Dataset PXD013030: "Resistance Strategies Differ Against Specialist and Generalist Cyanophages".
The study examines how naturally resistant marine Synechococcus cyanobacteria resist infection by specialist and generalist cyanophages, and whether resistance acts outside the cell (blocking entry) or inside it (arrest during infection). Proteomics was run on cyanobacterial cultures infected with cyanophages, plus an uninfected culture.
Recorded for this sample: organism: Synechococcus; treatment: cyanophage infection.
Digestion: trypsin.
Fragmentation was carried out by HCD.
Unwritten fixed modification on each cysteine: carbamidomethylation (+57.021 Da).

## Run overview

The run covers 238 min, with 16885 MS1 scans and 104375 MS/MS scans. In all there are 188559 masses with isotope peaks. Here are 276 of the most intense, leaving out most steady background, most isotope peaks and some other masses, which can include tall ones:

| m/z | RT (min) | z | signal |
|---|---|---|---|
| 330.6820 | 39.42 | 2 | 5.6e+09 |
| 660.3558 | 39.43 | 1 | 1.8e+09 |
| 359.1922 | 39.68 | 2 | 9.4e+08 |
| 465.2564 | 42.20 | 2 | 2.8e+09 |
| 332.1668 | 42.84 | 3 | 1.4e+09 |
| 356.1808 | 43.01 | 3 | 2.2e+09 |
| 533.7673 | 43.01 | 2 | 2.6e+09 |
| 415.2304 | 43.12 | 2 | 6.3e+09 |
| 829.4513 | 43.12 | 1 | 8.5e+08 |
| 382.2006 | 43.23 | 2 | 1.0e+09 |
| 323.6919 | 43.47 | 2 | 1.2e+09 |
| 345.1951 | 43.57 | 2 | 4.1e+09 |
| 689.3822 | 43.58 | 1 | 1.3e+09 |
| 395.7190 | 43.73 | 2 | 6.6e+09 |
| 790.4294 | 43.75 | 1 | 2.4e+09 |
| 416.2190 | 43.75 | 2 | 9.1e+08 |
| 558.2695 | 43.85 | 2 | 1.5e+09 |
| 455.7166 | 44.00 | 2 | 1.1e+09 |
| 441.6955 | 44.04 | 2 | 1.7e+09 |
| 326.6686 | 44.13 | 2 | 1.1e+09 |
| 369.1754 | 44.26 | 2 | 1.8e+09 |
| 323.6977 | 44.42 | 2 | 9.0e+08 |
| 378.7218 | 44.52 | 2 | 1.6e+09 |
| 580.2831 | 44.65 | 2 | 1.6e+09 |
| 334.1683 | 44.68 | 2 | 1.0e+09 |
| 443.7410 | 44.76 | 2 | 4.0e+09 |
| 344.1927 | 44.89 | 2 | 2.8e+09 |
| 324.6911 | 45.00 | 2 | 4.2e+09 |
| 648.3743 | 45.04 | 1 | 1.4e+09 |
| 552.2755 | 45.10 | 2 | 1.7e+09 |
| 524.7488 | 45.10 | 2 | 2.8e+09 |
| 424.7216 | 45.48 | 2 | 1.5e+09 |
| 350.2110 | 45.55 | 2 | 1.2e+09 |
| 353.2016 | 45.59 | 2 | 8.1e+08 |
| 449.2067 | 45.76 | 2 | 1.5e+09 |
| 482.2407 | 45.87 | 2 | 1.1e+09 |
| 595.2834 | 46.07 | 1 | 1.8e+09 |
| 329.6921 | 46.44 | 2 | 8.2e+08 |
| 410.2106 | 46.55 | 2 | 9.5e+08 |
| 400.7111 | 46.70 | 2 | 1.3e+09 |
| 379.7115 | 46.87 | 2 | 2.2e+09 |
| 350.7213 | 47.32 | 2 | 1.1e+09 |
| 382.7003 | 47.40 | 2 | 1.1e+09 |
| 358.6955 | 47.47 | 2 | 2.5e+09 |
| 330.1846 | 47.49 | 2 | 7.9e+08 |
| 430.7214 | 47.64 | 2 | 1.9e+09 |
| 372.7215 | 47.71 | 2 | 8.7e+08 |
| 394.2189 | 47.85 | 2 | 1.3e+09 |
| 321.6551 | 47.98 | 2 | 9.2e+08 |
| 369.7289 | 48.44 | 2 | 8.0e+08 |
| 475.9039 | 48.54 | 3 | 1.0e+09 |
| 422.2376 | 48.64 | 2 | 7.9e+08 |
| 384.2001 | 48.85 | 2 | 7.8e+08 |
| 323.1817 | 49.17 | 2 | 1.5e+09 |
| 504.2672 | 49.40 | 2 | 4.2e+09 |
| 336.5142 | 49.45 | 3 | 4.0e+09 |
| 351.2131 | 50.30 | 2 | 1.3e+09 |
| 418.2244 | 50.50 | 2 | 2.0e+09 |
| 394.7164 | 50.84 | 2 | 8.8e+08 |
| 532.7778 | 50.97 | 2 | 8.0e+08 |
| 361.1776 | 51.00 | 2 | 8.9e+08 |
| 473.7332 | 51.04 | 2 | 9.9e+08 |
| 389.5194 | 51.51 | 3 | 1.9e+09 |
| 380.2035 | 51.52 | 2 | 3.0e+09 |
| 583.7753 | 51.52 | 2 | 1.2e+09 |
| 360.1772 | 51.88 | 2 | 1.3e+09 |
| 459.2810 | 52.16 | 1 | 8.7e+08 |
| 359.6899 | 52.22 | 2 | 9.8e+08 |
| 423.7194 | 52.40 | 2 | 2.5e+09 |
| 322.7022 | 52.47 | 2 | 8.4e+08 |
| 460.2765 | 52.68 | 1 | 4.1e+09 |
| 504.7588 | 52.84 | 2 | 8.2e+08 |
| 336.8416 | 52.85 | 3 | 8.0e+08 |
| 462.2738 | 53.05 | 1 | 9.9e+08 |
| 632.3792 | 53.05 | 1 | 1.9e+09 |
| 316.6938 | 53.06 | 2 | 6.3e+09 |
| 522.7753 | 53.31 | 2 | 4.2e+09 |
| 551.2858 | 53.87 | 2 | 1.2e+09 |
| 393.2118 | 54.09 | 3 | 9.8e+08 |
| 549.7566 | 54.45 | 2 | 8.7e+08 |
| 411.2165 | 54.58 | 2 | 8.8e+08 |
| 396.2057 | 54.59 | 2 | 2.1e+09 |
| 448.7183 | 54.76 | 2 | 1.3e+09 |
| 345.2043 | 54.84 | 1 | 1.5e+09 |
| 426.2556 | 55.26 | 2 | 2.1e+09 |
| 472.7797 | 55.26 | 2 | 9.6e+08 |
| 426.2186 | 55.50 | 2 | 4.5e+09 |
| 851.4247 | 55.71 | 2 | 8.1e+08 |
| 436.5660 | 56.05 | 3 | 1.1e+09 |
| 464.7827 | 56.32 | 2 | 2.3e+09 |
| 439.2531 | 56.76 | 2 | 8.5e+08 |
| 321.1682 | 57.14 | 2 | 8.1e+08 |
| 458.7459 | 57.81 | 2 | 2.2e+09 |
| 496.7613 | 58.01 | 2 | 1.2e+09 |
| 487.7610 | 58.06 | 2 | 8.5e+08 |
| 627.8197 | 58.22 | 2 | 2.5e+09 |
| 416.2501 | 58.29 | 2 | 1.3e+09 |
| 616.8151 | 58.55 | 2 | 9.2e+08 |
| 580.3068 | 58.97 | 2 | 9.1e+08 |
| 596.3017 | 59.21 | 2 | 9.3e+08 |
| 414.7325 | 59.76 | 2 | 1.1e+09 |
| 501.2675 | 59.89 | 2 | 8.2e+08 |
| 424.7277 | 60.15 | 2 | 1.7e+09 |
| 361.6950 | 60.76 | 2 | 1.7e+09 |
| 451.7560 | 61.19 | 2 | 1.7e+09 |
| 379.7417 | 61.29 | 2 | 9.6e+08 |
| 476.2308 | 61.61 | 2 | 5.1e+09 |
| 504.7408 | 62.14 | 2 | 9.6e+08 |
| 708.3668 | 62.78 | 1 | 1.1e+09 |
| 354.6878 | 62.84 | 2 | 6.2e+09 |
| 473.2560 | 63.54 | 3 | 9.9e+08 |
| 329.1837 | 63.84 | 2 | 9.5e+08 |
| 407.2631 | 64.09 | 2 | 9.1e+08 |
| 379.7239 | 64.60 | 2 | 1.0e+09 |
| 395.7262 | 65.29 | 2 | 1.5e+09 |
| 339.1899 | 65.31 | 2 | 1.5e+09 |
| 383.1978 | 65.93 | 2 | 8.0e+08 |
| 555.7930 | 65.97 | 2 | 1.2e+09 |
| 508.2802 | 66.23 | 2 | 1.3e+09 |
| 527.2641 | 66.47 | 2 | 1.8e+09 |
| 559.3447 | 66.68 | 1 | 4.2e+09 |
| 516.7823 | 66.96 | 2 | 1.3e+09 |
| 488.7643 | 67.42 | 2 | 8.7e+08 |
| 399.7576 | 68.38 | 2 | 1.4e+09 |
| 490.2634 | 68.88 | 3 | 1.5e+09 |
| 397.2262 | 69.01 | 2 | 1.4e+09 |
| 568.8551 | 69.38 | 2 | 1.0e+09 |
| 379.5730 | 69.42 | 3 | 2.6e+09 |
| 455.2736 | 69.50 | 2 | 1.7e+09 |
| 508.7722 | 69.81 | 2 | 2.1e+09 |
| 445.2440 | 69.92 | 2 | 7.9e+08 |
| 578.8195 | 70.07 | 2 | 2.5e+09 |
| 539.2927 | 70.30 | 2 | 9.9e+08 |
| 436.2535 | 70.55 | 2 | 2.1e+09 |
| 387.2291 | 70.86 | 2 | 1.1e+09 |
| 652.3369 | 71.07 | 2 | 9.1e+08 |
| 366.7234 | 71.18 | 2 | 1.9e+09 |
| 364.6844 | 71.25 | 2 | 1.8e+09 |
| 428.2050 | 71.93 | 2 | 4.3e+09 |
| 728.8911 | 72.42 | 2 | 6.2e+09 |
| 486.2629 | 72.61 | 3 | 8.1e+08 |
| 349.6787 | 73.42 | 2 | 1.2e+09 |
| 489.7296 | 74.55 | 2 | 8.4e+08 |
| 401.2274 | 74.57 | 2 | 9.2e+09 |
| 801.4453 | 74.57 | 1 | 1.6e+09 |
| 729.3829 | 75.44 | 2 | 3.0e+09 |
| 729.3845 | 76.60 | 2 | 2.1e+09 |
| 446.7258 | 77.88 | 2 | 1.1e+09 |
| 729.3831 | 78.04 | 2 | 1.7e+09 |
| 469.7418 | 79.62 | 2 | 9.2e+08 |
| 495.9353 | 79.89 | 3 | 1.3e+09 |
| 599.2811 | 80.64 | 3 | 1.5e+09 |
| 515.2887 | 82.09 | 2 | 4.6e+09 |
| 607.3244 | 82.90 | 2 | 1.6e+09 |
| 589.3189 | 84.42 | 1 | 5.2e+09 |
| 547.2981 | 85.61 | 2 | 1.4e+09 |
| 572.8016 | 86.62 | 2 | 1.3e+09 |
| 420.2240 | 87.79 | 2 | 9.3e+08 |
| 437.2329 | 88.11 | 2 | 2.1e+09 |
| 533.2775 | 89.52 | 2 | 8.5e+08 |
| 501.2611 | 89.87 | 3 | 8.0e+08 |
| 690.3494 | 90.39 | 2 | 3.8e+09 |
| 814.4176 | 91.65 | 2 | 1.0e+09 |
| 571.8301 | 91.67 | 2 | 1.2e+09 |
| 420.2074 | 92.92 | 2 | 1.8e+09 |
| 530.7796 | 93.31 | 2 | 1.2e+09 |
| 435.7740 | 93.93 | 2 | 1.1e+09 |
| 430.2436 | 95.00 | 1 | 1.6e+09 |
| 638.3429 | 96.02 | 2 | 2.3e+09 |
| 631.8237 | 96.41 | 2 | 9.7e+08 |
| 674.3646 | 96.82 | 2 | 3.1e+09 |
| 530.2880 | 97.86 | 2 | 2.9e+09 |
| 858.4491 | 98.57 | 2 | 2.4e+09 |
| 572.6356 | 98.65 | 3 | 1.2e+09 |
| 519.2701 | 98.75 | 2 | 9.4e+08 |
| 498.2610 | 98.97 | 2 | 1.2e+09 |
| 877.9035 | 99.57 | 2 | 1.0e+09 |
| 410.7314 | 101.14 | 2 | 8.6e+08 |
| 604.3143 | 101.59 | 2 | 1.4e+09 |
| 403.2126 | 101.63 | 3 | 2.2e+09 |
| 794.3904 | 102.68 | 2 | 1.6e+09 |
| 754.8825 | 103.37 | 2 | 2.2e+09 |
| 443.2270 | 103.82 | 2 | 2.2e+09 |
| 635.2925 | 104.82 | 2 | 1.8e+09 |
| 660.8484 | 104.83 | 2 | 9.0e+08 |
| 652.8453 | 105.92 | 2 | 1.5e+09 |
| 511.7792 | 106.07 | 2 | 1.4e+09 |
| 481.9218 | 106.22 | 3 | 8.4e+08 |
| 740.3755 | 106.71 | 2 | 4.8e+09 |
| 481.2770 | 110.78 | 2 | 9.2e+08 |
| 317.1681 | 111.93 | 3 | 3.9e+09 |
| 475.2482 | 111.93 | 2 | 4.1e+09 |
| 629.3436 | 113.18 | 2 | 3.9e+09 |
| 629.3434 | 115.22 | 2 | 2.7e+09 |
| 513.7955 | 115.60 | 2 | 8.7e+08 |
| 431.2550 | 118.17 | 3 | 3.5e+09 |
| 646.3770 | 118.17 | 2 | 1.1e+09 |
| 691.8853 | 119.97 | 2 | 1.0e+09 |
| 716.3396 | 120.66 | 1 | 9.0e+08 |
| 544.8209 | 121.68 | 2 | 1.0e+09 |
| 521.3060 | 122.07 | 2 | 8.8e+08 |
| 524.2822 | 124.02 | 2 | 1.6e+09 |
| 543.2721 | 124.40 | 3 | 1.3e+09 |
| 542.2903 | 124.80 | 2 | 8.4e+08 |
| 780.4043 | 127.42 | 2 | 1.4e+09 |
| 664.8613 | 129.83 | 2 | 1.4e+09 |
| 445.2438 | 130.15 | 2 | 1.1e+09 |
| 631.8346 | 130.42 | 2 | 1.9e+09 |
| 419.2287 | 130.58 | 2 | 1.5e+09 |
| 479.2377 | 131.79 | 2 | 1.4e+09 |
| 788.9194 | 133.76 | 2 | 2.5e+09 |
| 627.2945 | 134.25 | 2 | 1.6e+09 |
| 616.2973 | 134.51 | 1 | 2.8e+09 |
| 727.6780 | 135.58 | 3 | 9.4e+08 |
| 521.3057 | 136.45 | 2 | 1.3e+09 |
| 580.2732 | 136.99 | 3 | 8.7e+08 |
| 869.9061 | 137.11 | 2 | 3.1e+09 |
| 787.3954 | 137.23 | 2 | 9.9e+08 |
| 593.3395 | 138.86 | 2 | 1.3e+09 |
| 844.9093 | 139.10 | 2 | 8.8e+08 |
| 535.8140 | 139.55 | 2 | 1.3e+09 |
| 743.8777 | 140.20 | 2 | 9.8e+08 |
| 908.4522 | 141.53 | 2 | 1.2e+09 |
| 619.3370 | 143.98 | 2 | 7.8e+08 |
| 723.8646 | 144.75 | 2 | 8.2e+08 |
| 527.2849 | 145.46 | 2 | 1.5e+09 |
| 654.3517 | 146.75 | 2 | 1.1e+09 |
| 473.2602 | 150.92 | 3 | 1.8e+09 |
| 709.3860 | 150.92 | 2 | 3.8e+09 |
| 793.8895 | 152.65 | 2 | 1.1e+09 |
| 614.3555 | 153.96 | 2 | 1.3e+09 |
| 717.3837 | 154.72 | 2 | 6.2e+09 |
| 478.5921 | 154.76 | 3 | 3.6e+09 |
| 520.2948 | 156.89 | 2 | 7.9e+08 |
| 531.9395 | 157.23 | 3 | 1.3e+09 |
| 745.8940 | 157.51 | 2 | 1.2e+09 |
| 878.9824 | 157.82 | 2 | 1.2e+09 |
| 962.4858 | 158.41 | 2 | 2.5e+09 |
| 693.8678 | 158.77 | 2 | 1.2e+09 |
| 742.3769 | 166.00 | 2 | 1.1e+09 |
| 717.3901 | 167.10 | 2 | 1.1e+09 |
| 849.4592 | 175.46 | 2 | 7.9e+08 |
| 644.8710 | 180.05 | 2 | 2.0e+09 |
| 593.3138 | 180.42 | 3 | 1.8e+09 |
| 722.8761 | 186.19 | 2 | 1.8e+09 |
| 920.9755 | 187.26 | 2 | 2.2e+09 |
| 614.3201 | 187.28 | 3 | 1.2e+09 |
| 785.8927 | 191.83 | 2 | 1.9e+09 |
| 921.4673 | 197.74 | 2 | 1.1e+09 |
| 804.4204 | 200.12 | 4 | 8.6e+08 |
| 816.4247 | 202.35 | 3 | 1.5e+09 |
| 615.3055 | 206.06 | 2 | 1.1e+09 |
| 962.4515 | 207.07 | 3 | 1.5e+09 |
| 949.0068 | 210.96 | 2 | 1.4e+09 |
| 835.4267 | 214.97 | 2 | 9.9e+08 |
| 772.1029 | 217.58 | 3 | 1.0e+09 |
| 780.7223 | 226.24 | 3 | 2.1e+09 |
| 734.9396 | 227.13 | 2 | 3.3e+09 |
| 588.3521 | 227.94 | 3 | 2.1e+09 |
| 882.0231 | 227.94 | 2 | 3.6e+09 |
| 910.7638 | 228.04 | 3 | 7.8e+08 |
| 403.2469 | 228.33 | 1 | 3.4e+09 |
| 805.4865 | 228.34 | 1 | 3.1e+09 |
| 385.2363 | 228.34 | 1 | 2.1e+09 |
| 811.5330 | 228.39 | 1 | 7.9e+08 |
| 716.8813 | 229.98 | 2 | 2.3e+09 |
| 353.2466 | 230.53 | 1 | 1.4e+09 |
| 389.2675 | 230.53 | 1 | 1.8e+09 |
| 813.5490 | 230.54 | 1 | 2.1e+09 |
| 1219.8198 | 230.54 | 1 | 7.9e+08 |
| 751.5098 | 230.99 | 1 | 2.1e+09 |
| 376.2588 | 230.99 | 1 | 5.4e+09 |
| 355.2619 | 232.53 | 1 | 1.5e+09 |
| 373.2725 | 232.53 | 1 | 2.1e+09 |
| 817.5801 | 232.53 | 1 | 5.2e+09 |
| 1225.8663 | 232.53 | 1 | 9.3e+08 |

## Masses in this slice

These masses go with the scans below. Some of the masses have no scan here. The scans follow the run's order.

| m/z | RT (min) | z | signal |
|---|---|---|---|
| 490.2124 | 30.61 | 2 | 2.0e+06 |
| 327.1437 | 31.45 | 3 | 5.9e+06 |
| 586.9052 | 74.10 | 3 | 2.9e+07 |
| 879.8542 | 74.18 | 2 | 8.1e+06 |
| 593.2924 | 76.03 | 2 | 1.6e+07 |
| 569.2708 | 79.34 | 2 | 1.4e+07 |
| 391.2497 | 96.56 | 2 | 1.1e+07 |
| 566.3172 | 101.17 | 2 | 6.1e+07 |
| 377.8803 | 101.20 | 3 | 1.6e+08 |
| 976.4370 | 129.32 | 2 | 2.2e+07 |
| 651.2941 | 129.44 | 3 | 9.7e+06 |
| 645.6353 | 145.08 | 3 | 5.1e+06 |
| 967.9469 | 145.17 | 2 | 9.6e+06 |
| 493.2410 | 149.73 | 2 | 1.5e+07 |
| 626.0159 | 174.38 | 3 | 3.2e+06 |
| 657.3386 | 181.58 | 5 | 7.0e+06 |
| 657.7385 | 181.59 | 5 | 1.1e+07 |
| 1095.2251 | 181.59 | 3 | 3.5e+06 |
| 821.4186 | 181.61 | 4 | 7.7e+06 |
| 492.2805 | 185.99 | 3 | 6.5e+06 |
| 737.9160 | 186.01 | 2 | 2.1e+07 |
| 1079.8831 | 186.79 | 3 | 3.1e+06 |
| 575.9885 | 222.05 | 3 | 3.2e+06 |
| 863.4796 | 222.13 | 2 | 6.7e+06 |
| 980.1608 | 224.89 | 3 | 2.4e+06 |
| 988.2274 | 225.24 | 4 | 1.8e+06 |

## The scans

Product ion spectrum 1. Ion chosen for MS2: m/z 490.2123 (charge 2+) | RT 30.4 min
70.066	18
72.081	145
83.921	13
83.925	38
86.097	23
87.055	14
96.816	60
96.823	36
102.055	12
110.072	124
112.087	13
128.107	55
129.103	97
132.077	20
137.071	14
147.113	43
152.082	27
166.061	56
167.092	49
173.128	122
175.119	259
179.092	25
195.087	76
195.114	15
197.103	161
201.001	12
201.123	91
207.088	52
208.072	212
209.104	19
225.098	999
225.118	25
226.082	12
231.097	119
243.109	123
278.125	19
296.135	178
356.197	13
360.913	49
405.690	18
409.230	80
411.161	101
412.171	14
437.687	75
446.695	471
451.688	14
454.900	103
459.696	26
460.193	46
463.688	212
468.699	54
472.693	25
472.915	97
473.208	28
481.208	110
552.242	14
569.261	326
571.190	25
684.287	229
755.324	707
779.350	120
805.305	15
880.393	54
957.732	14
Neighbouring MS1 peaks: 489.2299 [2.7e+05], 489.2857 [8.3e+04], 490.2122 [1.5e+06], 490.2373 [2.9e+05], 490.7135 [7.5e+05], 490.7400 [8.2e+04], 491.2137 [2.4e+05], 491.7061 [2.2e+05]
Peak annotations:
225.098 → b2
755.324 → y6
446.695 → y7++
569.261 → y4
175.119 → y1
684.287 → y5
296.135 → b3
197.103 → a2
110.072 → imm(H)
481.208 → precursor-H2O++
411.161 → b4
409.230 → y3
437.687 → y7-H2O++
207.088 → b2-H2O
571.190 → b5
278.125 → b3-H2O
209.104 → int. HA
70.066 → imm(P)
805.305 → b7
112.087 → imm(R-NH3)
Proposed sequence: SHADCPHR
Confidence in the match: almost certain, 99%
Alternatives: none close

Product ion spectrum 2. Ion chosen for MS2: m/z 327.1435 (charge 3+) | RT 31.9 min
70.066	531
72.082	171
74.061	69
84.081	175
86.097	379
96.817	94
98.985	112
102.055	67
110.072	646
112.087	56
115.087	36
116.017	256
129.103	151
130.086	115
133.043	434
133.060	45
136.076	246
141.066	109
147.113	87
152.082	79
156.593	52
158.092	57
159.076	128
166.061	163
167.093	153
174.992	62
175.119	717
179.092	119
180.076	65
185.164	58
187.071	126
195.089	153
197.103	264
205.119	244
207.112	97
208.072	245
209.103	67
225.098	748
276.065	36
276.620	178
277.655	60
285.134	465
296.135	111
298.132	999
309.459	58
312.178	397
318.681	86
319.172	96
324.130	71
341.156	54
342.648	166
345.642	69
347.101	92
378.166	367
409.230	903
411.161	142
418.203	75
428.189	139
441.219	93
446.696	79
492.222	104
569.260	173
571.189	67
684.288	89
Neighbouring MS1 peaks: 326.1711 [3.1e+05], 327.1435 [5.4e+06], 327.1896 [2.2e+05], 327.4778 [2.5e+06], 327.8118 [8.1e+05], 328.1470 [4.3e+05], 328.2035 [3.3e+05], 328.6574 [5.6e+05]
Same neutral mass as scan 1, in a different charge state. Shared peaks include scan 1's b3, b4, b5, y1, y3, y4, y5 and y7++.
Peak annotations:
298.132 → y7+++
409.230 → y3
225.098 → b2
175.119 → y1
110.072 → imm(H)
70.066 → imm(P)
285.134 → y4++
133.043 → imm(C(cam))
312.178 → y2
378.166 → y6++
197.103 → a2
205.119 → y3++
276.620 → y4-NH3++
569.260 → y4
342.648 → y5++
411.161 → b4
159.076 → int. AD-CO
187.071 → int. AD
296.135 → b3
347.101 → int. ADC
684.288 → y5
446.696 → y7++
324.130 → int. HAD
209.103 → int. HA
571.189 → b5
158.092 → y1-NH3
112.087 → imm(R-NH3)
156.593 → y2++
276.065 → int. DC
Proposed sequence: SHADCPHR
Confidence in the match: almost certain, 99%
Alternatives: none close

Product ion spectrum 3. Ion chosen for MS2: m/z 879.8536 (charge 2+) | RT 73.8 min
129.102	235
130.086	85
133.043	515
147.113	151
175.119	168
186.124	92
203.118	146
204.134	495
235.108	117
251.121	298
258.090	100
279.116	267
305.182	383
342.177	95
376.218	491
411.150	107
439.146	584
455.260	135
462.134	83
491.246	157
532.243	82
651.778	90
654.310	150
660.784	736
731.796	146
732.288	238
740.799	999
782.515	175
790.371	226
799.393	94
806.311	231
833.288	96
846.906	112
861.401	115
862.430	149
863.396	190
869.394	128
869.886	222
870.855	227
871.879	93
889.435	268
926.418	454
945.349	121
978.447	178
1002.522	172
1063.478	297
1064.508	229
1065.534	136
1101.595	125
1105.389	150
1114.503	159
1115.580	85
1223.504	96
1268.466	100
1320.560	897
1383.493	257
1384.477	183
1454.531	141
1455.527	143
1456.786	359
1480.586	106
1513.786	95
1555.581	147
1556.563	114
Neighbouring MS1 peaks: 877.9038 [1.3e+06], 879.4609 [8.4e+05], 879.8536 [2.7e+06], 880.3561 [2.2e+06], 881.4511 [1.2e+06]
Peak annotations:
740.799 → y13++
1320.560 → y12
660.784 → y12++
439.146 → b3
133.043 → imm(C(cam))
204.134 → y2
376.218 → y4
926.418 → y9
305.182 → y3
251.121 → a2
1063.478 → y10
279.116 → b2
1383.493 → b11
732.288 → y13-NH3++
129.102 → y1-H2O
806.311 → y14++
870.855 → precursor-H2O++
491.246 → y5
147.113 → y1
1105.389 → b9
654.310 → y6
1555.581 → b13
731.796 → y13-H2O++
1455.527 → b12 isotope
1454.531 → b12
869.394 → y8
411.150 → a3
1480.586 → y13
1268.466 → b10
258.090 → int. CP
1223.504 → y11
833.288 → b6
186.124 → y2-H2O
651.778 → y12-H2O++
130.086 → y1-NH3
532.243 → y10++
Proposed sequence: FMCPCHGSQYDATGK
Confidence in the match: almost certain, 99%
Alternatives: none close

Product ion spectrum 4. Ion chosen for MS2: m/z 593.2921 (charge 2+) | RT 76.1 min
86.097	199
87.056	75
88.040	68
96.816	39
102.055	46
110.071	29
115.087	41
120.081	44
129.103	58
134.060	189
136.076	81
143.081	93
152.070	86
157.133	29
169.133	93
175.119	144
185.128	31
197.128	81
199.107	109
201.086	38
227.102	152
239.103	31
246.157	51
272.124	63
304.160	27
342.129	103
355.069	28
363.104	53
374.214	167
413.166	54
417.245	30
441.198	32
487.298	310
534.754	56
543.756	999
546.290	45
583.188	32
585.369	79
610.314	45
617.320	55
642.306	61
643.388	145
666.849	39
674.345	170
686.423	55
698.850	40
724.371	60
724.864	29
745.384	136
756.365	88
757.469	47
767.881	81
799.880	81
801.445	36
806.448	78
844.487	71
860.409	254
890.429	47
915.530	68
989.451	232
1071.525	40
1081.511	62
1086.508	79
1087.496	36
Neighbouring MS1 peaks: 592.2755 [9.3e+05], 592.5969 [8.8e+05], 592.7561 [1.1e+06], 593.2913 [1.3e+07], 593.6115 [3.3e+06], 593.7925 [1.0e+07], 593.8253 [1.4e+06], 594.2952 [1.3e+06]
Peak annotations:
543.756 → y10++
860.409 → y8
989.451 → y9
86.097 → imm(L/I)
674.345 → y6
227.102 → int. PE
175.119 → y1
745.384 → y7
199.107 → int. PE-CO
342.129 → int. PED
169.133 → a2
197.128 → b2
1086.508 → y10
88.040 → imm(D)
534.754 → y10-H2O++
617.320 → y5
413.166 → int. PEDA
102.055 → imm(E)
546.290 → y4
201.086 → int. AE
441.198 → b4
417.245 → y3
304.160 → y2
Proposed sequence: VPEDAGAELER
Confidence in the match: almost certain, 99%
Alternatives: none close

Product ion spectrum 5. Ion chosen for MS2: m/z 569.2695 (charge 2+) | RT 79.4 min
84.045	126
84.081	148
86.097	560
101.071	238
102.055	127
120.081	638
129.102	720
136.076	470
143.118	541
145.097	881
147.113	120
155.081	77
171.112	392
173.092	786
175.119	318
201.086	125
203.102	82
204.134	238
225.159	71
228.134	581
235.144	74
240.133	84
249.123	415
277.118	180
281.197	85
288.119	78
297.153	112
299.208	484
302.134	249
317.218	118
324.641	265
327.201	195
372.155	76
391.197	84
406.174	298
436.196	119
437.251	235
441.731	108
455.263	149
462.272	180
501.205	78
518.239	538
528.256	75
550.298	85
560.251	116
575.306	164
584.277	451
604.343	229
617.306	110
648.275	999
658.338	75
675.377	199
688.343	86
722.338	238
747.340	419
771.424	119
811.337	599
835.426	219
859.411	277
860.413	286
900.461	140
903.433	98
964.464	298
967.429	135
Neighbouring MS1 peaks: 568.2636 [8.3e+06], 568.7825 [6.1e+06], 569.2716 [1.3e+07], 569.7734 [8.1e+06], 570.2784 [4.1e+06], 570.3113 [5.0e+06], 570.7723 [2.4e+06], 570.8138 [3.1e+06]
Peak annotations:
648.275 → y5
811.337 → y6
228.134 → b3
86.097 → imm(L/I)
143.118 → a2
299.208 → a4
136.076 → imm(Y)
584.277 → y5-CH4SO
747.340 → y6-CH4SO
171.112 → b2
175.119 → y1
406.174 → y6++
324.641 → y5++
327.201 → b4
967.429 → y8
436.196 → y3
903.433 → y8-CH4SO
Proposed sequence: GLGVYPDNM[Oxidation]R
Confidence in the match: almost certain, 99%
Alternatives: none close
Probable co-eluting peptide: TAELM[Oxidation]EELGK/2 at m/z 568.78, with y1 147.113, b2 173.092, y2 204.134, b3 302.134, y3 317.218, y5 575.306, y6 722.338, y7 835.426, y8 964.464

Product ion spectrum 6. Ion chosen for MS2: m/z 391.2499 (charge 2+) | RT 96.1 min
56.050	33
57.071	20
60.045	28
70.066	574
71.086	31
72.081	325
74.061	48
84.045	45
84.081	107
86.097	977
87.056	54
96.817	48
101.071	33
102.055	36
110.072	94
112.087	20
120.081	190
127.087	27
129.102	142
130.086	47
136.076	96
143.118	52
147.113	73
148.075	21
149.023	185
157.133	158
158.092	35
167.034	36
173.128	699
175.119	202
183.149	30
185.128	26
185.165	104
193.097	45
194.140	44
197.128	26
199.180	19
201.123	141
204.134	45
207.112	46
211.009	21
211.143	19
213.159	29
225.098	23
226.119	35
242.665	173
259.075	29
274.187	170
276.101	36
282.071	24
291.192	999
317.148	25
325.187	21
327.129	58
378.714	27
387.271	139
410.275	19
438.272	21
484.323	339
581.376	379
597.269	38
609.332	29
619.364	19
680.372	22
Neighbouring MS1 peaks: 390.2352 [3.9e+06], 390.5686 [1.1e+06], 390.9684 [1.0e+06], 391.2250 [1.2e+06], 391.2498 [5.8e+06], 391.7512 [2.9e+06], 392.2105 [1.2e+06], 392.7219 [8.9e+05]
Peak annotations:
291.192 → y5++
86.097 → imm(L/I)
173.128 → a2
70.066 → imm(P)
581.376 → y5
484.323 → y4
72.081 → imm(V)
175.119 → y1
242.665 → y4++
274.187 → y2
201.123 → b2
387.271 → y3
185.165 → int. LV-CO
158.092 → y1-NH3
183.149 → int. LP-CO
213.159 → int. LV
60.045 → a1
112.087 → imm(R-NH3)
211.143 → int. LP
Proposed sequence: SLPPLVR
Confidence in the match: highly likely, 95%
Alternatives: none close

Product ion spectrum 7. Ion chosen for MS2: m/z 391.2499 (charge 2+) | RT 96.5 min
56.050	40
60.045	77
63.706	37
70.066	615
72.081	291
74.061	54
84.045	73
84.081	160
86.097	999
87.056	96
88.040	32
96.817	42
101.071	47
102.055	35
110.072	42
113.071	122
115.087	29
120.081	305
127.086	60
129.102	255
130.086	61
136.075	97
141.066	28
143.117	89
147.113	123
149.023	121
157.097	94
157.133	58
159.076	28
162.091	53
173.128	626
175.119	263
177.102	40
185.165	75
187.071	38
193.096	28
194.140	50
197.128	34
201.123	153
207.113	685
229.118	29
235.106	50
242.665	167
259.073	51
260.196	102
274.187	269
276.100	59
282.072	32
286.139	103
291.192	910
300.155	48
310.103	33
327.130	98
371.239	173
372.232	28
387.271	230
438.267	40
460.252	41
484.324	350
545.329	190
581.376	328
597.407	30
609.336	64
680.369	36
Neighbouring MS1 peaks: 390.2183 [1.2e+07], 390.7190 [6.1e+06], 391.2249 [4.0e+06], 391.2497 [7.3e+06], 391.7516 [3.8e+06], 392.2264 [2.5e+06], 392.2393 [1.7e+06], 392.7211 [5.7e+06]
The same precursor as scan 6 and at about the same time. The peaks in common include that scan's b2, y1, y2, y3, y4, y4++, y5 and y5++.
Peak annotations:
86.097 → imm(L/I)
291.192 → y5++
173.128 → a2
70.066 → imm(P)
484.324 → y4
581.376 → y5
72.081 → imm(V)
274.187 → y2
175.119 → y1
387.271 → y3
242.665 → y4++
201.123 → b2
60.045 → a1
Proposed sequence: SLPPLVR
Confidence in the match: highly likely, 95%
Alternatives: none close

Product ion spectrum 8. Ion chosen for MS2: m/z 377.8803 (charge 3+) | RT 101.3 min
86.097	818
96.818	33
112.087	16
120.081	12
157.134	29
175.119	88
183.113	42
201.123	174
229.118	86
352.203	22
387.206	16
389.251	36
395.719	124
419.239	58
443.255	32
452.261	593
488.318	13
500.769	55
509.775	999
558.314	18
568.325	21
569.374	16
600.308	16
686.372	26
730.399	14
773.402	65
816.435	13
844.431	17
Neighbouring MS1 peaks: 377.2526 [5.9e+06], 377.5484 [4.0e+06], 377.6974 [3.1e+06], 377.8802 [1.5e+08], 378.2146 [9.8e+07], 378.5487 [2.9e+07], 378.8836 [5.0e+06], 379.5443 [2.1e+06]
Peak annotations:
509.775 → y8++
86.097 → imm(L/I)
452.261 → y7++
201.123 → a2
395.719 → y6++
175.119 → y1
229.118 → b2
773.402 → y6-NH3
419.239 → y3
500.769 → y8-H2O++
443.255 → y7-H2O++
686.372 → y5-NH3
352.203 → y5++
558.314 → y4-NH3
387.206 → y6-NH3++
112.087 → imm(R-NH3)
120.081 → imm(F)
Proposed sequence: IDLSQRPFR
Confidence in the match: almost certain, 99%
Alternatives: none close

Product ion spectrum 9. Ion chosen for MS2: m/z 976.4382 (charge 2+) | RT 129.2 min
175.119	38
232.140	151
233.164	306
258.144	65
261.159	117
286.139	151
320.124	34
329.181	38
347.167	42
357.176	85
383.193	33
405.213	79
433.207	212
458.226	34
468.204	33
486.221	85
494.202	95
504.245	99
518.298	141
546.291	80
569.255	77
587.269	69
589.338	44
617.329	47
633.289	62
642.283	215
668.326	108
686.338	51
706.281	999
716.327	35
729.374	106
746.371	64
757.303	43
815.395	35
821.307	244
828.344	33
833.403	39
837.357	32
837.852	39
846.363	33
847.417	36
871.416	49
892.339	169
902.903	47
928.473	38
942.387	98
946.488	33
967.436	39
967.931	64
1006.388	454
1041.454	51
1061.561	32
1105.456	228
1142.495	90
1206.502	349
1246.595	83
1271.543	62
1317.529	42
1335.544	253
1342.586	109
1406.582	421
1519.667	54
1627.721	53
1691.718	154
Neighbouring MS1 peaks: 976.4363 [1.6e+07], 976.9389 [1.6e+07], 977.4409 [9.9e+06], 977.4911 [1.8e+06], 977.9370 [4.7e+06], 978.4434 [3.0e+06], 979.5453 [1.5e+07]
Peak annotations:
706.281 → y6
1006.388 → y9
1406.582 → y13
1206.502 → y11
233.164 → a2
1335.544 → y12
821.307 → y7
1105.456 → y10
642.283 → y6-CH4SO
433.207 → b4
892.339 → y8
1691.718 → y16
286.139 → int. IN[Deamidated]G
232.140 → y2
518.298 → a5
261.159 → b2
1342.586 → y13-CH4SO
942.387 → y9-CH4SO
494.202 → y4
357.176 → int. N[Deamidated]GIA
1246.595 → b12
546.291 → b5
405.213 → a4
746.371 → b7
967.931 → precursor-NH3++
1271.543 → y12-CH4SO
1519.667 → y14
1627.721 → y16-CH4SO
1041.454 → y10-CH4SO
617.329 → b6
902.903 → y17++
589.338 → a6
347.167 → y3
1317.529 → y12-H2O
837.852 → y16-NH3++
967.436 → precursor-H2O++
928.473 → b9-H2O
175.119 → y1
847.417 → b8
828.344 → y8-CH4SO
946.488 → b9
846.363 → y16++
837.357 → y16-H2O++
Proposed sequence: FIN[Deamidated]GIAETVNADPDM[Oxidation]DGR
Confidence in the match: almost certain, 98%
Alternatives: none close

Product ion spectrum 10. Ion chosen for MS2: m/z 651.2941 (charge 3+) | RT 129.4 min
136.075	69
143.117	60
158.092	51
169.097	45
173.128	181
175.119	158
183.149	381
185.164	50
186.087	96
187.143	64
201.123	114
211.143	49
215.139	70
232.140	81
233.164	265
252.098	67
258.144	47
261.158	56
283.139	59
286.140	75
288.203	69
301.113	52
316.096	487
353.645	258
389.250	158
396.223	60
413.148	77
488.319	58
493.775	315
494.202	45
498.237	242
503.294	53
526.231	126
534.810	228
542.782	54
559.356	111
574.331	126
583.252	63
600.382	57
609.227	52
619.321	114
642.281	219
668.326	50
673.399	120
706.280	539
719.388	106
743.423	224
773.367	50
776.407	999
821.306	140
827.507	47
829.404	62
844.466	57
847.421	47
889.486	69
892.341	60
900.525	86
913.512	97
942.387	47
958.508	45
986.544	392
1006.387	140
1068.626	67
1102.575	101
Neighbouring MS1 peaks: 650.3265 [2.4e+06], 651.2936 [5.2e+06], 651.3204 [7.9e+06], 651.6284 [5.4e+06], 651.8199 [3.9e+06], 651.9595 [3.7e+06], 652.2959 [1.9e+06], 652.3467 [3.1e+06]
Same neutral mass as scan 9, at another charge and at about the same time. Recurring here: scan 9's b8, y1, y2, y4, y6, y7, y8 and y9.
Peak annotations:
706.280 → y6
233.164 → a2
353.645 → y6++
642.281 → y6-CH4SO
175.119 → y1
1006.387 → y9
821.306 → y7
526.231 → y15+++
232.140 → y2
286.140 → int. IN[Deamidated]G
829.404 → b8-H2O
892.341 → y8
261.158 → b2
301.113 → int. NAD
609.227 → y5
158.092 → y1-NH3
942.387 → y9-CH4SO
847.421 → b8
494.202 → y4
Proposed sequence: FIN[Deamidated]GIAETVNADPDM[Oxidation]DGR
Confidence in the match: highly likely, 90%
Alternatives: none close

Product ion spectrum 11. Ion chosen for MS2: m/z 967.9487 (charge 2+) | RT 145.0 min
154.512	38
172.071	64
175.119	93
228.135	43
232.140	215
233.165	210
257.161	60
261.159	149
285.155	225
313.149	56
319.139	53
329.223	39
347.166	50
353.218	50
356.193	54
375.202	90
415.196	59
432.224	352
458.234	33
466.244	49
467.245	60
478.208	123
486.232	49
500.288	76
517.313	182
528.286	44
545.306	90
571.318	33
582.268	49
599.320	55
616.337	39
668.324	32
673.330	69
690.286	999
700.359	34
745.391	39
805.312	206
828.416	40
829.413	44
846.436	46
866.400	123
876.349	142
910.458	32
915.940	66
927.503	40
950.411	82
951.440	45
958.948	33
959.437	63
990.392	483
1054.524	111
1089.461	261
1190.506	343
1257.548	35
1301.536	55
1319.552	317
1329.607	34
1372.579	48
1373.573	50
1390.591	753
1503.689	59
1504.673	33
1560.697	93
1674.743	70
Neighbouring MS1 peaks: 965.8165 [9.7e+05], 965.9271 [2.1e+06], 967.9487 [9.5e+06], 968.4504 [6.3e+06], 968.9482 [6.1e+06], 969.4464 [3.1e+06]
Against scan 10, this peptide measures about 16.98 Da lighter. The peaks in common include that scan's b2, y1 and y2.
Peak annotations:
690.286 → y6
1390.591 → y13
990.392 → y9
432.224 → b4
1190.506 → y11
1319.552 → y12
1089.461 → y10
285.155 → int. ING
232.140 → y2
233.165 → a2
805.312 → y7
517.313 → a5
261.159 → b2
876.349 → y8
478.208 → y4
175.119 → y1
1560.697 → y15
375.202 → b3
545.306 → b5
1674.743 → y16
172.071 → int. NG
959.437 → precursor-NH3++
415.196 → b4-NH3
1503.689 → y14
1301.536 → y12-H2O
599.320 → b6-NH3
356.193 → int. NGIA
347.166 → y3
1373.573 → y13-NH3
1372.579 → y13-H2O
846.436 → b8
829.413 → b8-NH3
528.286 → b5-NH3
228.135 → int. IN
828.416 → b8-H2O
927.503 → b9-H2O
745.391 → b7
616.337 → b6
958.948 → precursor-H2O++
Proposed sequence: FINGIAETVNADPDMDGR
Confidence in the match: almost certain, 99%
Alternatives: none close

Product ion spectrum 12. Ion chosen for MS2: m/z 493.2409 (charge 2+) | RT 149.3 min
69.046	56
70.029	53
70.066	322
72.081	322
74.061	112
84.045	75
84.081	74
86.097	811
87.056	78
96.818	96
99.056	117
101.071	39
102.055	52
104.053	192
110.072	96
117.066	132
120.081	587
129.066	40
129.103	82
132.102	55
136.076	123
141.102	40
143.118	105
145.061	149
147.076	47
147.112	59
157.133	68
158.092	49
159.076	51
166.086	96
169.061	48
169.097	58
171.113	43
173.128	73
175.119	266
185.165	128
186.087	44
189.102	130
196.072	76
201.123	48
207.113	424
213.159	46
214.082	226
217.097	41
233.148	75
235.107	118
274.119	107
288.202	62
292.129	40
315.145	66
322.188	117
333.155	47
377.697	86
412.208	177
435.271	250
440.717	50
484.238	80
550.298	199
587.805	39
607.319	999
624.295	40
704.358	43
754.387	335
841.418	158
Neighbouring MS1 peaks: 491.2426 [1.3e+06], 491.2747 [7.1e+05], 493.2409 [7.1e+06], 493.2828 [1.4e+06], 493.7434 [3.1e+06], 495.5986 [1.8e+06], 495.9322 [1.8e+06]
Peak annotations:
607.319 → y5
86.097 → imm(L/I)
120.081 → imm(F)
207.113 → int. SF-CO
754.387 → y6
175.119 → y1
435.271 → y3
214.082 → b3-H2O
550.298 → y4
412.208 → y7-H2O++
841.418 → y7
145.061 → b2
117.066 → a2
235.107 → int. SF
322.188 → y2
274.119 → int. SFG-H2O
377.697 → y6++
484.238 → precursor-H2O++
158.092 → y1-NH3
217.097 → int. SF-H2O
292.129 → int. SFG
Proposed sequence: GSSFGDLFR
Confidence in the match: almost certain, 99%
Alternatives: none close

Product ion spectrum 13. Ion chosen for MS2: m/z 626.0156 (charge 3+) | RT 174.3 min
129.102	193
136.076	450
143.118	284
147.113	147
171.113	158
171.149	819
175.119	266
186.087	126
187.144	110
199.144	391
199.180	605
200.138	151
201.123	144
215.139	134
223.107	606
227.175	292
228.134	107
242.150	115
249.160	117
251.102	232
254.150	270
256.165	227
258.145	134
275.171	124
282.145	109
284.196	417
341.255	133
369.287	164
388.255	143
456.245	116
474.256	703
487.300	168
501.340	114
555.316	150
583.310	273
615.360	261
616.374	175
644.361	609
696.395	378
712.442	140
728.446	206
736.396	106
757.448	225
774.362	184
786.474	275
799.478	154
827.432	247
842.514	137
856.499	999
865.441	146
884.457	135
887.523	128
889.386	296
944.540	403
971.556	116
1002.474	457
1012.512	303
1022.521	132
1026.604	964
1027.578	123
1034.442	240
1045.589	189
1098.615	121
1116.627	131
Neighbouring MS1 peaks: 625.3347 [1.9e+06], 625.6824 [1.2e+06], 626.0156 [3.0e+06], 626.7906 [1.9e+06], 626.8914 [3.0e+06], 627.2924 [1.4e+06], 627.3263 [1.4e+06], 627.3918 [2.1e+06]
Peak annotations:
171.149 → a2
944.540 → y9
199.144 → b2
786.474 → y7
256.165 → b3
129.102 → y1-H2O
1045.589 → y10
147.113 → y1
388.255 → y3
258.145 → y2-NH3
1116.627 → y11
887.523 → y8
275.171 → y2
1027.578 → y10-H2O
1098.615 → y11-H2O
501.340 → y4
Proposed sequence: VVGITAAM[Oxidation]ATGTGLDLLQK with an M+1 precursor
Confidence in the match: almost certain, 99%
Alternatives: none close

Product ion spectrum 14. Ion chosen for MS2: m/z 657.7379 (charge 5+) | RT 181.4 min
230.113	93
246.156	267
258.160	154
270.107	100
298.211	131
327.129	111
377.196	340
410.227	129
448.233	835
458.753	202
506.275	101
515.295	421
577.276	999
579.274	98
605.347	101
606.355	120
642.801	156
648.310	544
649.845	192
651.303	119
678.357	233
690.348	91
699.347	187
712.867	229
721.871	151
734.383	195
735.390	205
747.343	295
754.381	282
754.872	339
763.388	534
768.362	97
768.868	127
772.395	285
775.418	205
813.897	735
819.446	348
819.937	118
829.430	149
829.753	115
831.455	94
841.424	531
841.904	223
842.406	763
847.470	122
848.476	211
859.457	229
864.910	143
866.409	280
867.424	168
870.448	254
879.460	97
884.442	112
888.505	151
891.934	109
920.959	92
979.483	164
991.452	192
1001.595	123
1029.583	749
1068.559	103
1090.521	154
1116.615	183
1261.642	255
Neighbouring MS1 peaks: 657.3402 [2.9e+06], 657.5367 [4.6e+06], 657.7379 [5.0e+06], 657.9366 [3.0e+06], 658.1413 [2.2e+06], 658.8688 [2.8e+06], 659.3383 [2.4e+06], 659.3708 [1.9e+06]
Peak annotations:
577.276 → y5
448.233 → y4
1029.583 → b9
813.897 → y15++
648.310 → y6
841.424 → b24+++
515.295 → b9++
819.446 → b7
377.196 → y3
772.395 → b15++
246.156 → y2
1261.642 → b24++
870.448 → y16++
678.357 → b13++
712.867 → b14-H2O++
458.753 → b8++
649.845 → b12++
991.452 → y9
699.347 → y13++
642.801 → y12++
1090.521 → y10
721.871 → b14++
410.227 → b7++
819.937 → b16-H2O++
327.129 → int. PGDG
270.107 → int. PGD
879.460 → b17++
230.113 → int. TQ
920.959 → y17++
Proposed sequence: ITHDRPVPLPGDGSTITQLGHVDDLAEAMAR with an M+2 precursor
Confidence in the match: almost certain, 99%
Alternatives: none close

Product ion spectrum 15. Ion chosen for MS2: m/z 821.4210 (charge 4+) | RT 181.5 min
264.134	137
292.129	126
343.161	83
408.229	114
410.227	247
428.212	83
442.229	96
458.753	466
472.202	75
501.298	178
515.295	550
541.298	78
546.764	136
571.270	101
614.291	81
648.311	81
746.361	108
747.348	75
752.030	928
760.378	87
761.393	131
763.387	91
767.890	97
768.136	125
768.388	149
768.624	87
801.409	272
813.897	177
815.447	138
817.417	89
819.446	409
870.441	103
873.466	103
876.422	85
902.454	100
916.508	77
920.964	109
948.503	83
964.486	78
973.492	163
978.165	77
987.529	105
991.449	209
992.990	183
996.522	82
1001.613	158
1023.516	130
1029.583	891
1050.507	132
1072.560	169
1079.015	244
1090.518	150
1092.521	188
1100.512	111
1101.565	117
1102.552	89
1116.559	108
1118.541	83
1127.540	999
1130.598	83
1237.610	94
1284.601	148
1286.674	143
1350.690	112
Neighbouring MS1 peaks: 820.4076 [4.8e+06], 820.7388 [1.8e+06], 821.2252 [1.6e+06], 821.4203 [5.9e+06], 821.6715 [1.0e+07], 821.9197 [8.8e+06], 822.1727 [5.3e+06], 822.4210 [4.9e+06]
Peak annotations:
1127.540 → y22++
752.030 → y22+++
1029.583 → b9
515.295 → b9++
458.753 → b8++
819.446 → b7
410.227 → b7++
1079.015 → y21++
991.449 → y9
992.990 → y19++
813.897 → y15++
1090.518 → y10
768.388 → y29++++ 2nd isotope
1284.601 → y12
1050.507 → y20++
761.393 → y7
1023.516 → y29+++
768.136 → y29++++ isotope
920.964 → y17++
870.441 → y16++
767.890 → y29++++
876.422 → y8
1118.541 → y22-H2O++
648.311 → y6
614.291 → y11++
964.486 → y18++
Proposed sequence: ITHDRPVPLPGDGSTITQLGHVDDLAEAMAR
Confidence in the match: almost certain, 99%
Alternatives: none close

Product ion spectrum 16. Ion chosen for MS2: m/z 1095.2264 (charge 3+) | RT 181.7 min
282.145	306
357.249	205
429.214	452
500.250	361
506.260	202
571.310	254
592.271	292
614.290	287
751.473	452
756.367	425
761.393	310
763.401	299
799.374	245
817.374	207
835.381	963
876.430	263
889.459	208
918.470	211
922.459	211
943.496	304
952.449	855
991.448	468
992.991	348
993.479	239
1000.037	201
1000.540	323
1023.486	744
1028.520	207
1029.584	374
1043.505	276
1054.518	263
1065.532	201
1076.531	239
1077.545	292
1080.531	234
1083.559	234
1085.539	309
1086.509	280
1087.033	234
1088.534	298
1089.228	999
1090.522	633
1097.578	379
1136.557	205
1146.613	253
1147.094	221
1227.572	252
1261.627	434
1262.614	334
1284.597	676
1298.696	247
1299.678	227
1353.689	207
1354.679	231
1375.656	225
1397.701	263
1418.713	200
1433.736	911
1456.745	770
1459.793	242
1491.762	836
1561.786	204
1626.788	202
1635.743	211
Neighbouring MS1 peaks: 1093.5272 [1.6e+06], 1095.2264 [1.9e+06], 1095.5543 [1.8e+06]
Peak annotations:
1089.228 → precursor-NH3+++
1284.597 → y12
1090.522 → y10
991.448 → y9
1261.627 → b24++
1029.584 → b9
992.991 → y19++
1000.540 → b19++ isotope
761.393 → y7
943.496 → b18++
763.401 → b15-H2O++
614.290 → y11++
1397.701 → y13
876.430 → y8
1146.613 → b22++
1227.572 → y11
1298.696 → b12
1353.689 → b26++
1626.788 → y15
1000.037 → b19++
Proposed sequence: ITHDRPVPLPGDGSTITQLGHVDDLAEAMAR with an M+1 precursor
Confidence in the match: highly likely, 90%
Alternatives: none close

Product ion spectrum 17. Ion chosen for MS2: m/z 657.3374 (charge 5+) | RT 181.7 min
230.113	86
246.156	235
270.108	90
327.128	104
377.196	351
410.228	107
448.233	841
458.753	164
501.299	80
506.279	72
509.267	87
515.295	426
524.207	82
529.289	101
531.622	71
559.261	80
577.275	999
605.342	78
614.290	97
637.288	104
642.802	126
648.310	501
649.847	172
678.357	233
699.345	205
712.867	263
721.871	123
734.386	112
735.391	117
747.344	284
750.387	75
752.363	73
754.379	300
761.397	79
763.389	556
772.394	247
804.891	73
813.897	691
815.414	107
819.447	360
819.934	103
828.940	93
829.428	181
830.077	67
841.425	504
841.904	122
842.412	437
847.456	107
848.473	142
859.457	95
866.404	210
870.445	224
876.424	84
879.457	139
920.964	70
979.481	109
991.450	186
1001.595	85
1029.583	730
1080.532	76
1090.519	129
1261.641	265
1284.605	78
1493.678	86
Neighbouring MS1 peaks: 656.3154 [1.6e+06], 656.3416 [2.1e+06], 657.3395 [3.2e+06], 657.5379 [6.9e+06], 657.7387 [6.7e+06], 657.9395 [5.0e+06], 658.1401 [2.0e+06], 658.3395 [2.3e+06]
The same neutral mass as scan 15, in a different charge state and at about the same time. Shared peaks include scan 15's y8, y9, y10, y11++, y12, y15++, y16++ and y17++.
Peak annotations:
577.275 → y5
448.233 → y4
1029.583 → b9
813.897 → y15++
841.425 → b24+++
648.310 → y6
515.295 → b9++
819.447 → b7
377.196 → y3
1261.641 → b24++
712.867 → b14-H2O++
772.394 → b15++
246.156 → y2
678.357 → b13++
870.445 → y16++
699.345 → y13++
991.450 → y9
649.847 → b12++
458.753 → b8++
879.457 → b17++
1090.519 → y10
642.802 → y12++
721.871 → b14++
410.228 → b7++
327.128 → int. PGDG
819.934 → b16-H2O++
614.290 → y11++
828.940 → b16++
270.108 → int. PGD
230.113 → int. TQ
876.424 → y8
559.261 → y5-H2O
761.397 → y7
1284.605 → y12
804.891 → y15-H2O++
920.964 → y17++
Proposed sequence: ITHDRPVPLPGDGSTITQLGHVDDLAEAMAR
Confidence in the match: almost certain, 99%
Alternatives: none close

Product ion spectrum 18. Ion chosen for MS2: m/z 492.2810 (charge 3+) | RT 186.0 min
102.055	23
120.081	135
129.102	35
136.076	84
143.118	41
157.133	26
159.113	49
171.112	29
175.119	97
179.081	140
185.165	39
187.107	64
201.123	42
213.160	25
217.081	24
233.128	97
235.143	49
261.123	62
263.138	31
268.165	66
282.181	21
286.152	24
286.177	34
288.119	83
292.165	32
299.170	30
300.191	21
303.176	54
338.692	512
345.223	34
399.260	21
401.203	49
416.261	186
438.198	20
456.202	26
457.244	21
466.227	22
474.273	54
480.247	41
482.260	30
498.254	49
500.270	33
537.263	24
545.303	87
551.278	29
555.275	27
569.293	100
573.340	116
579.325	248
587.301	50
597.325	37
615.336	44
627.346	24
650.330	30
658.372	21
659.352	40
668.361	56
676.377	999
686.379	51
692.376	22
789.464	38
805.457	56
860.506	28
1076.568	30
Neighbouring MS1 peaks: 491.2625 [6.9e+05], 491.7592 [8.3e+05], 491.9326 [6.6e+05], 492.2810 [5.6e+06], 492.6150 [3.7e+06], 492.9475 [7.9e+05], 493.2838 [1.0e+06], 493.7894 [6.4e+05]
Peak annotations:
676.377 → y5
338.692 → y5++
579.325 → y4
416.261 → y3
175.119 → y1
233.128 → int. PY-CO
136.076 → imm(Y)
288.119 → int. SEA
268.165 → b3-H2O
187.107 → b2
261.123 → int. PY
668.361 → b7-H2O
303.176 → y2
686.379 → b7
401.203 → int. LSEA
159.113 → a2
615.336 → b6
201.123 → int. LS
659.352 → y5-NH3
185.165 → int. VL-CO
789.464 → y6
597.325 → b6-H2O
286.177 → b3
1076.568 → y9
860.506 → y7
213.160 → int. VL
217.081 → int. SE
286.152 → y2-NH3
102.055 → imm(E)
399.260 → b4
658.372 → a7
282.181 → int. ALP
300.191 → int. SVL
Proposed sequence: VSVLSEALPYIQR
Confidence in the match: almost certain, 99%
Alternatives: none close

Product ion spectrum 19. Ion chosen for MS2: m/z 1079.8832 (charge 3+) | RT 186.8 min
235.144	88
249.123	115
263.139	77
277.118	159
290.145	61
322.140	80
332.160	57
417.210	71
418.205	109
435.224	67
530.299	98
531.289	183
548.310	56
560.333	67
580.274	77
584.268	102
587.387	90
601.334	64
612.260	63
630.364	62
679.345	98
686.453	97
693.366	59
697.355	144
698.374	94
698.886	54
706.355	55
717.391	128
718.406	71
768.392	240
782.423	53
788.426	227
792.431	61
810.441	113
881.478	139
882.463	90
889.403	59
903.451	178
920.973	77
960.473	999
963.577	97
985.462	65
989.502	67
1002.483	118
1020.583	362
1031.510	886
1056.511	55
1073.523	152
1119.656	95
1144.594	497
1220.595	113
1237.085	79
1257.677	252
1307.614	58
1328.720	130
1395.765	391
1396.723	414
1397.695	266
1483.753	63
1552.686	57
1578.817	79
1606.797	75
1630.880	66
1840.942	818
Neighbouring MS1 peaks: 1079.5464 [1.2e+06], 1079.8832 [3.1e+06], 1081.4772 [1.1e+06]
Peak annotations: none
Proposed sequence: unknown

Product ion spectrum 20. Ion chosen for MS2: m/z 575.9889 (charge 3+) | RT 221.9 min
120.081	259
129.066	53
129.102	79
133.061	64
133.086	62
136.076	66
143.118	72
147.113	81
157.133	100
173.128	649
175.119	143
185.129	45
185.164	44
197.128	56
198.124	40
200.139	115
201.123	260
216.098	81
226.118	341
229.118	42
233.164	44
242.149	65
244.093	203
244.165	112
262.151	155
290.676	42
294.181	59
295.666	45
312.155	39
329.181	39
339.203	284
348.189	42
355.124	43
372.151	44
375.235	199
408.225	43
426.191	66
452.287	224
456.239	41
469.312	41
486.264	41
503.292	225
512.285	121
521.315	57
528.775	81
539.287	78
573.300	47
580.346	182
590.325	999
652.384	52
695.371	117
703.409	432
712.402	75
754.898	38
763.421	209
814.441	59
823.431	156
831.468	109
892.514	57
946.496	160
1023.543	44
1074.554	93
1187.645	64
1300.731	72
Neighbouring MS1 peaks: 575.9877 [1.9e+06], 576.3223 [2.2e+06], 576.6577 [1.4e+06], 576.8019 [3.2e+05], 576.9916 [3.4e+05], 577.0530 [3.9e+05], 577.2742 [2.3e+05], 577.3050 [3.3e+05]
Peak annotations:
590.325 → y5
173.128 → a2
703.409 → y6
226.118 → int. PQ
339.203 → int. LPQ
201.123 → b2
503.292 → y4
452.287 → int. LPQL
763.421 → y13++
244.093 → int. QD
375.235 → y3
580.346 → int. PQLLQ
946.496 → y8
262.151 → y2
175.119 → y1
695.371 → int. PQLLQD
831.468 → y7
1074.554 → y9
216.098 → int. SQ
528.775 → y9-H2O++
1300.731 → y11
242.149 → int. QL
1187.645 → y10
814.441 → y7-NH3
573.300 → y5-NH3
295.666 → y5++
1023.543 → b9
372.151 → int. QDQ
408.225 → b4-H2O
486.264 → y4-NH3
198.124 → int. PQ-CO
329.181 → int. QLS
Proposed sequence: SLPQLLQDQLSQLSR
Confidence in the match: almost certain, 99%
Alternatives: none close

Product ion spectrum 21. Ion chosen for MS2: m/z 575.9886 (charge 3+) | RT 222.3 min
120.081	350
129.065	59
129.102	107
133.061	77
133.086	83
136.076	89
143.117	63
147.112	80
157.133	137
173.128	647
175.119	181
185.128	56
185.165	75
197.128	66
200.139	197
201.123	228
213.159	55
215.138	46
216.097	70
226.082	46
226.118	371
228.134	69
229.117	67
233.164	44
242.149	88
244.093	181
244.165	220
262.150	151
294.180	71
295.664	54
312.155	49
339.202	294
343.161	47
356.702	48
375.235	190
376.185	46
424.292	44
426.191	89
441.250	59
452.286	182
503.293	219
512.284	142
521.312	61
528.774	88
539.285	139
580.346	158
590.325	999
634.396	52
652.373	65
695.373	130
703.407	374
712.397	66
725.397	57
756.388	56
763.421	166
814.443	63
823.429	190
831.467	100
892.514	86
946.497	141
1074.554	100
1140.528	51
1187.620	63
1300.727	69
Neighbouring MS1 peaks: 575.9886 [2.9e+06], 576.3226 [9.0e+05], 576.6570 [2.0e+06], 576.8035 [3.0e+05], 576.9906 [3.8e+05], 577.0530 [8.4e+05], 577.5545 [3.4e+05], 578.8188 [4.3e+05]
The same precursor as scan 20 and at about the same time. Shared peaks include that scan's y5, y5++, y6, y7, y8, y9, y11 and y13++.
Peak annotations:
590.325 → y5
173.128 → a2
703.407 → y6
226.118 → int. PQ
339.202 → int. LPQ
201.123 → b2
503.293 → y4
375.235 → y3
452.286 → int. LPQL
244.093 → int. QD
175.119 → y1
763.421 → y13++
580.346 → int. PQLLQ
262.150 → y2
946.497 → y8
695.373 → int. PQLLQD
1074.554 → y9
831.467 → y7
528.774 → y9-H2O++
242.149 → int. QL
216.097 → int. SQ
1300.727 → y11
814.443 → y7-NH3
521.312 → b5-H2O
295.664 → y5++
634.396 → b6-H2O
Proposed sequence: SLPQLLQDQLSQLSR
Confidence in the match: almost certain, 99%
Alternatives: none close

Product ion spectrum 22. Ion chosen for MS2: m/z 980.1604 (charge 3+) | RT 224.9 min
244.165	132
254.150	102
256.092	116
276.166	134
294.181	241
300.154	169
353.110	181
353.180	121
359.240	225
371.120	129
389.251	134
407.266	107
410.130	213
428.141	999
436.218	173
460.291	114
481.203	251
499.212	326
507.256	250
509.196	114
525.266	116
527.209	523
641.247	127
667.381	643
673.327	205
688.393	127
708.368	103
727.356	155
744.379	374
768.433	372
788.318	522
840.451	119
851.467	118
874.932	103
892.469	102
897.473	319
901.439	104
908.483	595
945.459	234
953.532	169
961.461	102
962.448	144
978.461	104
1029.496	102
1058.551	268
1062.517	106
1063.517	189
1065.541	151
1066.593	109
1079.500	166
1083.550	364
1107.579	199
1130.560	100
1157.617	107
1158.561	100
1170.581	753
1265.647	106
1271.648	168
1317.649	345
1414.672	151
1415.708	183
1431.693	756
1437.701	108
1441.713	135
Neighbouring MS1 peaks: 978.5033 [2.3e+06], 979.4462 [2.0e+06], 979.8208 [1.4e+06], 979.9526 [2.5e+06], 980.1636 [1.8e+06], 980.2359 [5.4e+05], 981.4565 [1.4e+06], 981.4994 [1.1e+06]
Peak annotations:
1170.581 → y22++
908.483 → y8
1107.579 → y10
300.154 → b3
953.532 → b10
727.356 → b8
276.166 → y2
389.251 → y3
688.393 → y6
840.451 → b9
851.467 → y7
460.291 → y4
1437.701 → y14
1265.647 → y12
Proposed sequence: VAELGAGEILLTSMDGDGTQAGYDLALTR with an M+1 precursor
Confidence in the match: almost certain, 99%
Alternatives: none close

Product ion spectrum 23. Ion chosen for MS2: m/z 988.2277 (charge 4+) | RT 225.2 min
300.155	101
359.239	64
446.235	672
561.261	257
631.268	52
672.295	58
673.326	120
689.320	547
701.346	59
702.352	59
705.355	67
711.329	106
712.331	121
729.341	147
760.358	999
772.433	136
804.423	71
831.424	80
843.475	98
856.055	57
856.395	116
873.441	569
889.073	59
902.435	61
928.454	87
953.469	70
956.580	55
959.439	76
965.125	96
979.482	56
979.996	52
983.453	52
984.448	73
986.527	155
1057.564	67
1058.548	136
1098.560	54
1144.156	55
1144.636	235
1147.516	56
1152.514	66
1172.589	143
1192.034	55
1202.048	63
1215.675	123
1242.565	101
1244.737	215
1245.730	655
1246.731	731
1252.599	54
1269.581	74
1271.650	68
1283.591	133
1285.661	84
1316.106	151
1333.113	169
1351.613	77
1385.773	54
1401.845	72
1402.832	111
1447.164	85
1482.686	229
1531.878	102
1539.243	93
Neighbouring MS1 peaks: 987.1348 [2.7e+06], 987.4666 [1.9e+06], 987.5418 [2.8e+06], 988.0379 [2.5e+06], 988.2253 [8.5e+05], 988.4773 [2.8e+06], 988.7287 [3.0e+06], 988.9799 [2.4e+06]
Peak annotations:
760.358 → y7
446.235 → y4
873.441 → y8
689.320 → y6
561.261 → y5
1482.686 → b27++
1333.113 → b24++
986.527 → y9
1172.589 → y11
1283.591 → b23++
856.395 → b23+++ isotope
300.155 → int. LDA
965.125 → b26+++
1539.243 → b28++
1447.164 → b26++
1285.661 → y12
1057.564 → y10
889.073 → b24+++
672.295 → y6-NH3
856.055 → b23+++
979.482 → y27+++
Proposed sequence: YVFTSESVTEGHPDKICDQVSDAVLDALLAQDPSSR
Confidence in the match: highly likely, 90%
Alternatives: none close

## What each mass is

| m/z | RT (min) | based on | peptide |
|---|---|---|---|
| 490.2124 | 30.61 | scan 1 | SHADCPHR |
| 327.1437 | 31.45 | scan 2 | SHADCPHR |
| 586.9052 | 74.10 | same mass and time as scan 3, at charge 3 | FMCPCHGSQYDATGK |
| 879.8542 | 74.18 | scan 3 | FMCPCHGSQYDATGK |
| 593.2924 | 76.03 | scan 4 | VPEDAGAELER |
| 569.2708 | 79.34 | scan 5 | GLGVYPDNM[Oxidation]R |
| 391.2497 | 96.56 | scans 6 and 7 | SLPPLVR |
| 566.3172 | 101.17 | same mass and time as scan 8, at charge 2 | IDLSQRPFR |
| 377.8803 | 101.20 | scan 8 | IDLSQRPFR |
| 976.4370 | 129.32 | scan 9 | FIN[Deamidated]GIAETVNADPDM[Oxidation]DGR |
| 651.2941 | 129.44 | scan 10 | FIN[Deamidated]GIAETVNADPDM[Oxidation]DGR |
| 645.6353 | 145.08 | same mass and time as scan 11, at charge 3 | FINGIAETVNADPDMDGR |
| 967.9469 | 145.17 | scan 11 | FINGIAETVNADPDMDGR |
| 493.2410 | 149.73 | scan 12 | GSSFGDLFR |
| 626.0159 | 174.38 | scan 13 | VVGITAAM[Oxidation]ATGTGLDLLQK with an M+1 precursor |
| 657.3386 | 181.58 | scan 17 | ITHDRPVPLPGDGSTITQLGHVDDLAEAMAR |
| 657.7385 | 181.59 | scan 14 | ITHDRPVPLPGDGSTITQLGHVDDLAEAMAR with an M+2 precursor |
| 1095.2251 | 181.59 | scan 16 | ITHDRPVPLPGDGSTITQLGHVDDLAEAMAR with an M+1 precursor |
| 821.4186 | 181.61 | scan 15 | ITHDRPVPLPGDGSTITQLGHVDDLAEAMAR |
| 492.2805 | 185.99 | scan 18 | VSVLSEALPYIQR |
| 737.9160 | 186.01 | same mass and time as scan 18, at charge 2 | VSVLSEALPYIQR |
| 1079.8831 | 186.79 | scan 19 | unassigned |
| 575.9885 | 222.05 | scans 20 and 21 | SLPQLLQDQLSQLSR |
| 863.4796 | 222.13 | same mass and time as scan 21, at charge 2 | SLPQLLQDQLSQLSR |
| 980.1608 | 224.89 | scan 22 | VAELGAGEILLTSMDGDGTQAGYDLALTR with an M+1 precursor |
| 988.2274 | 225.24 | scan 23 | YVFTSESVTEGHPDKICDQVSDAVLDALLAQDPSSR |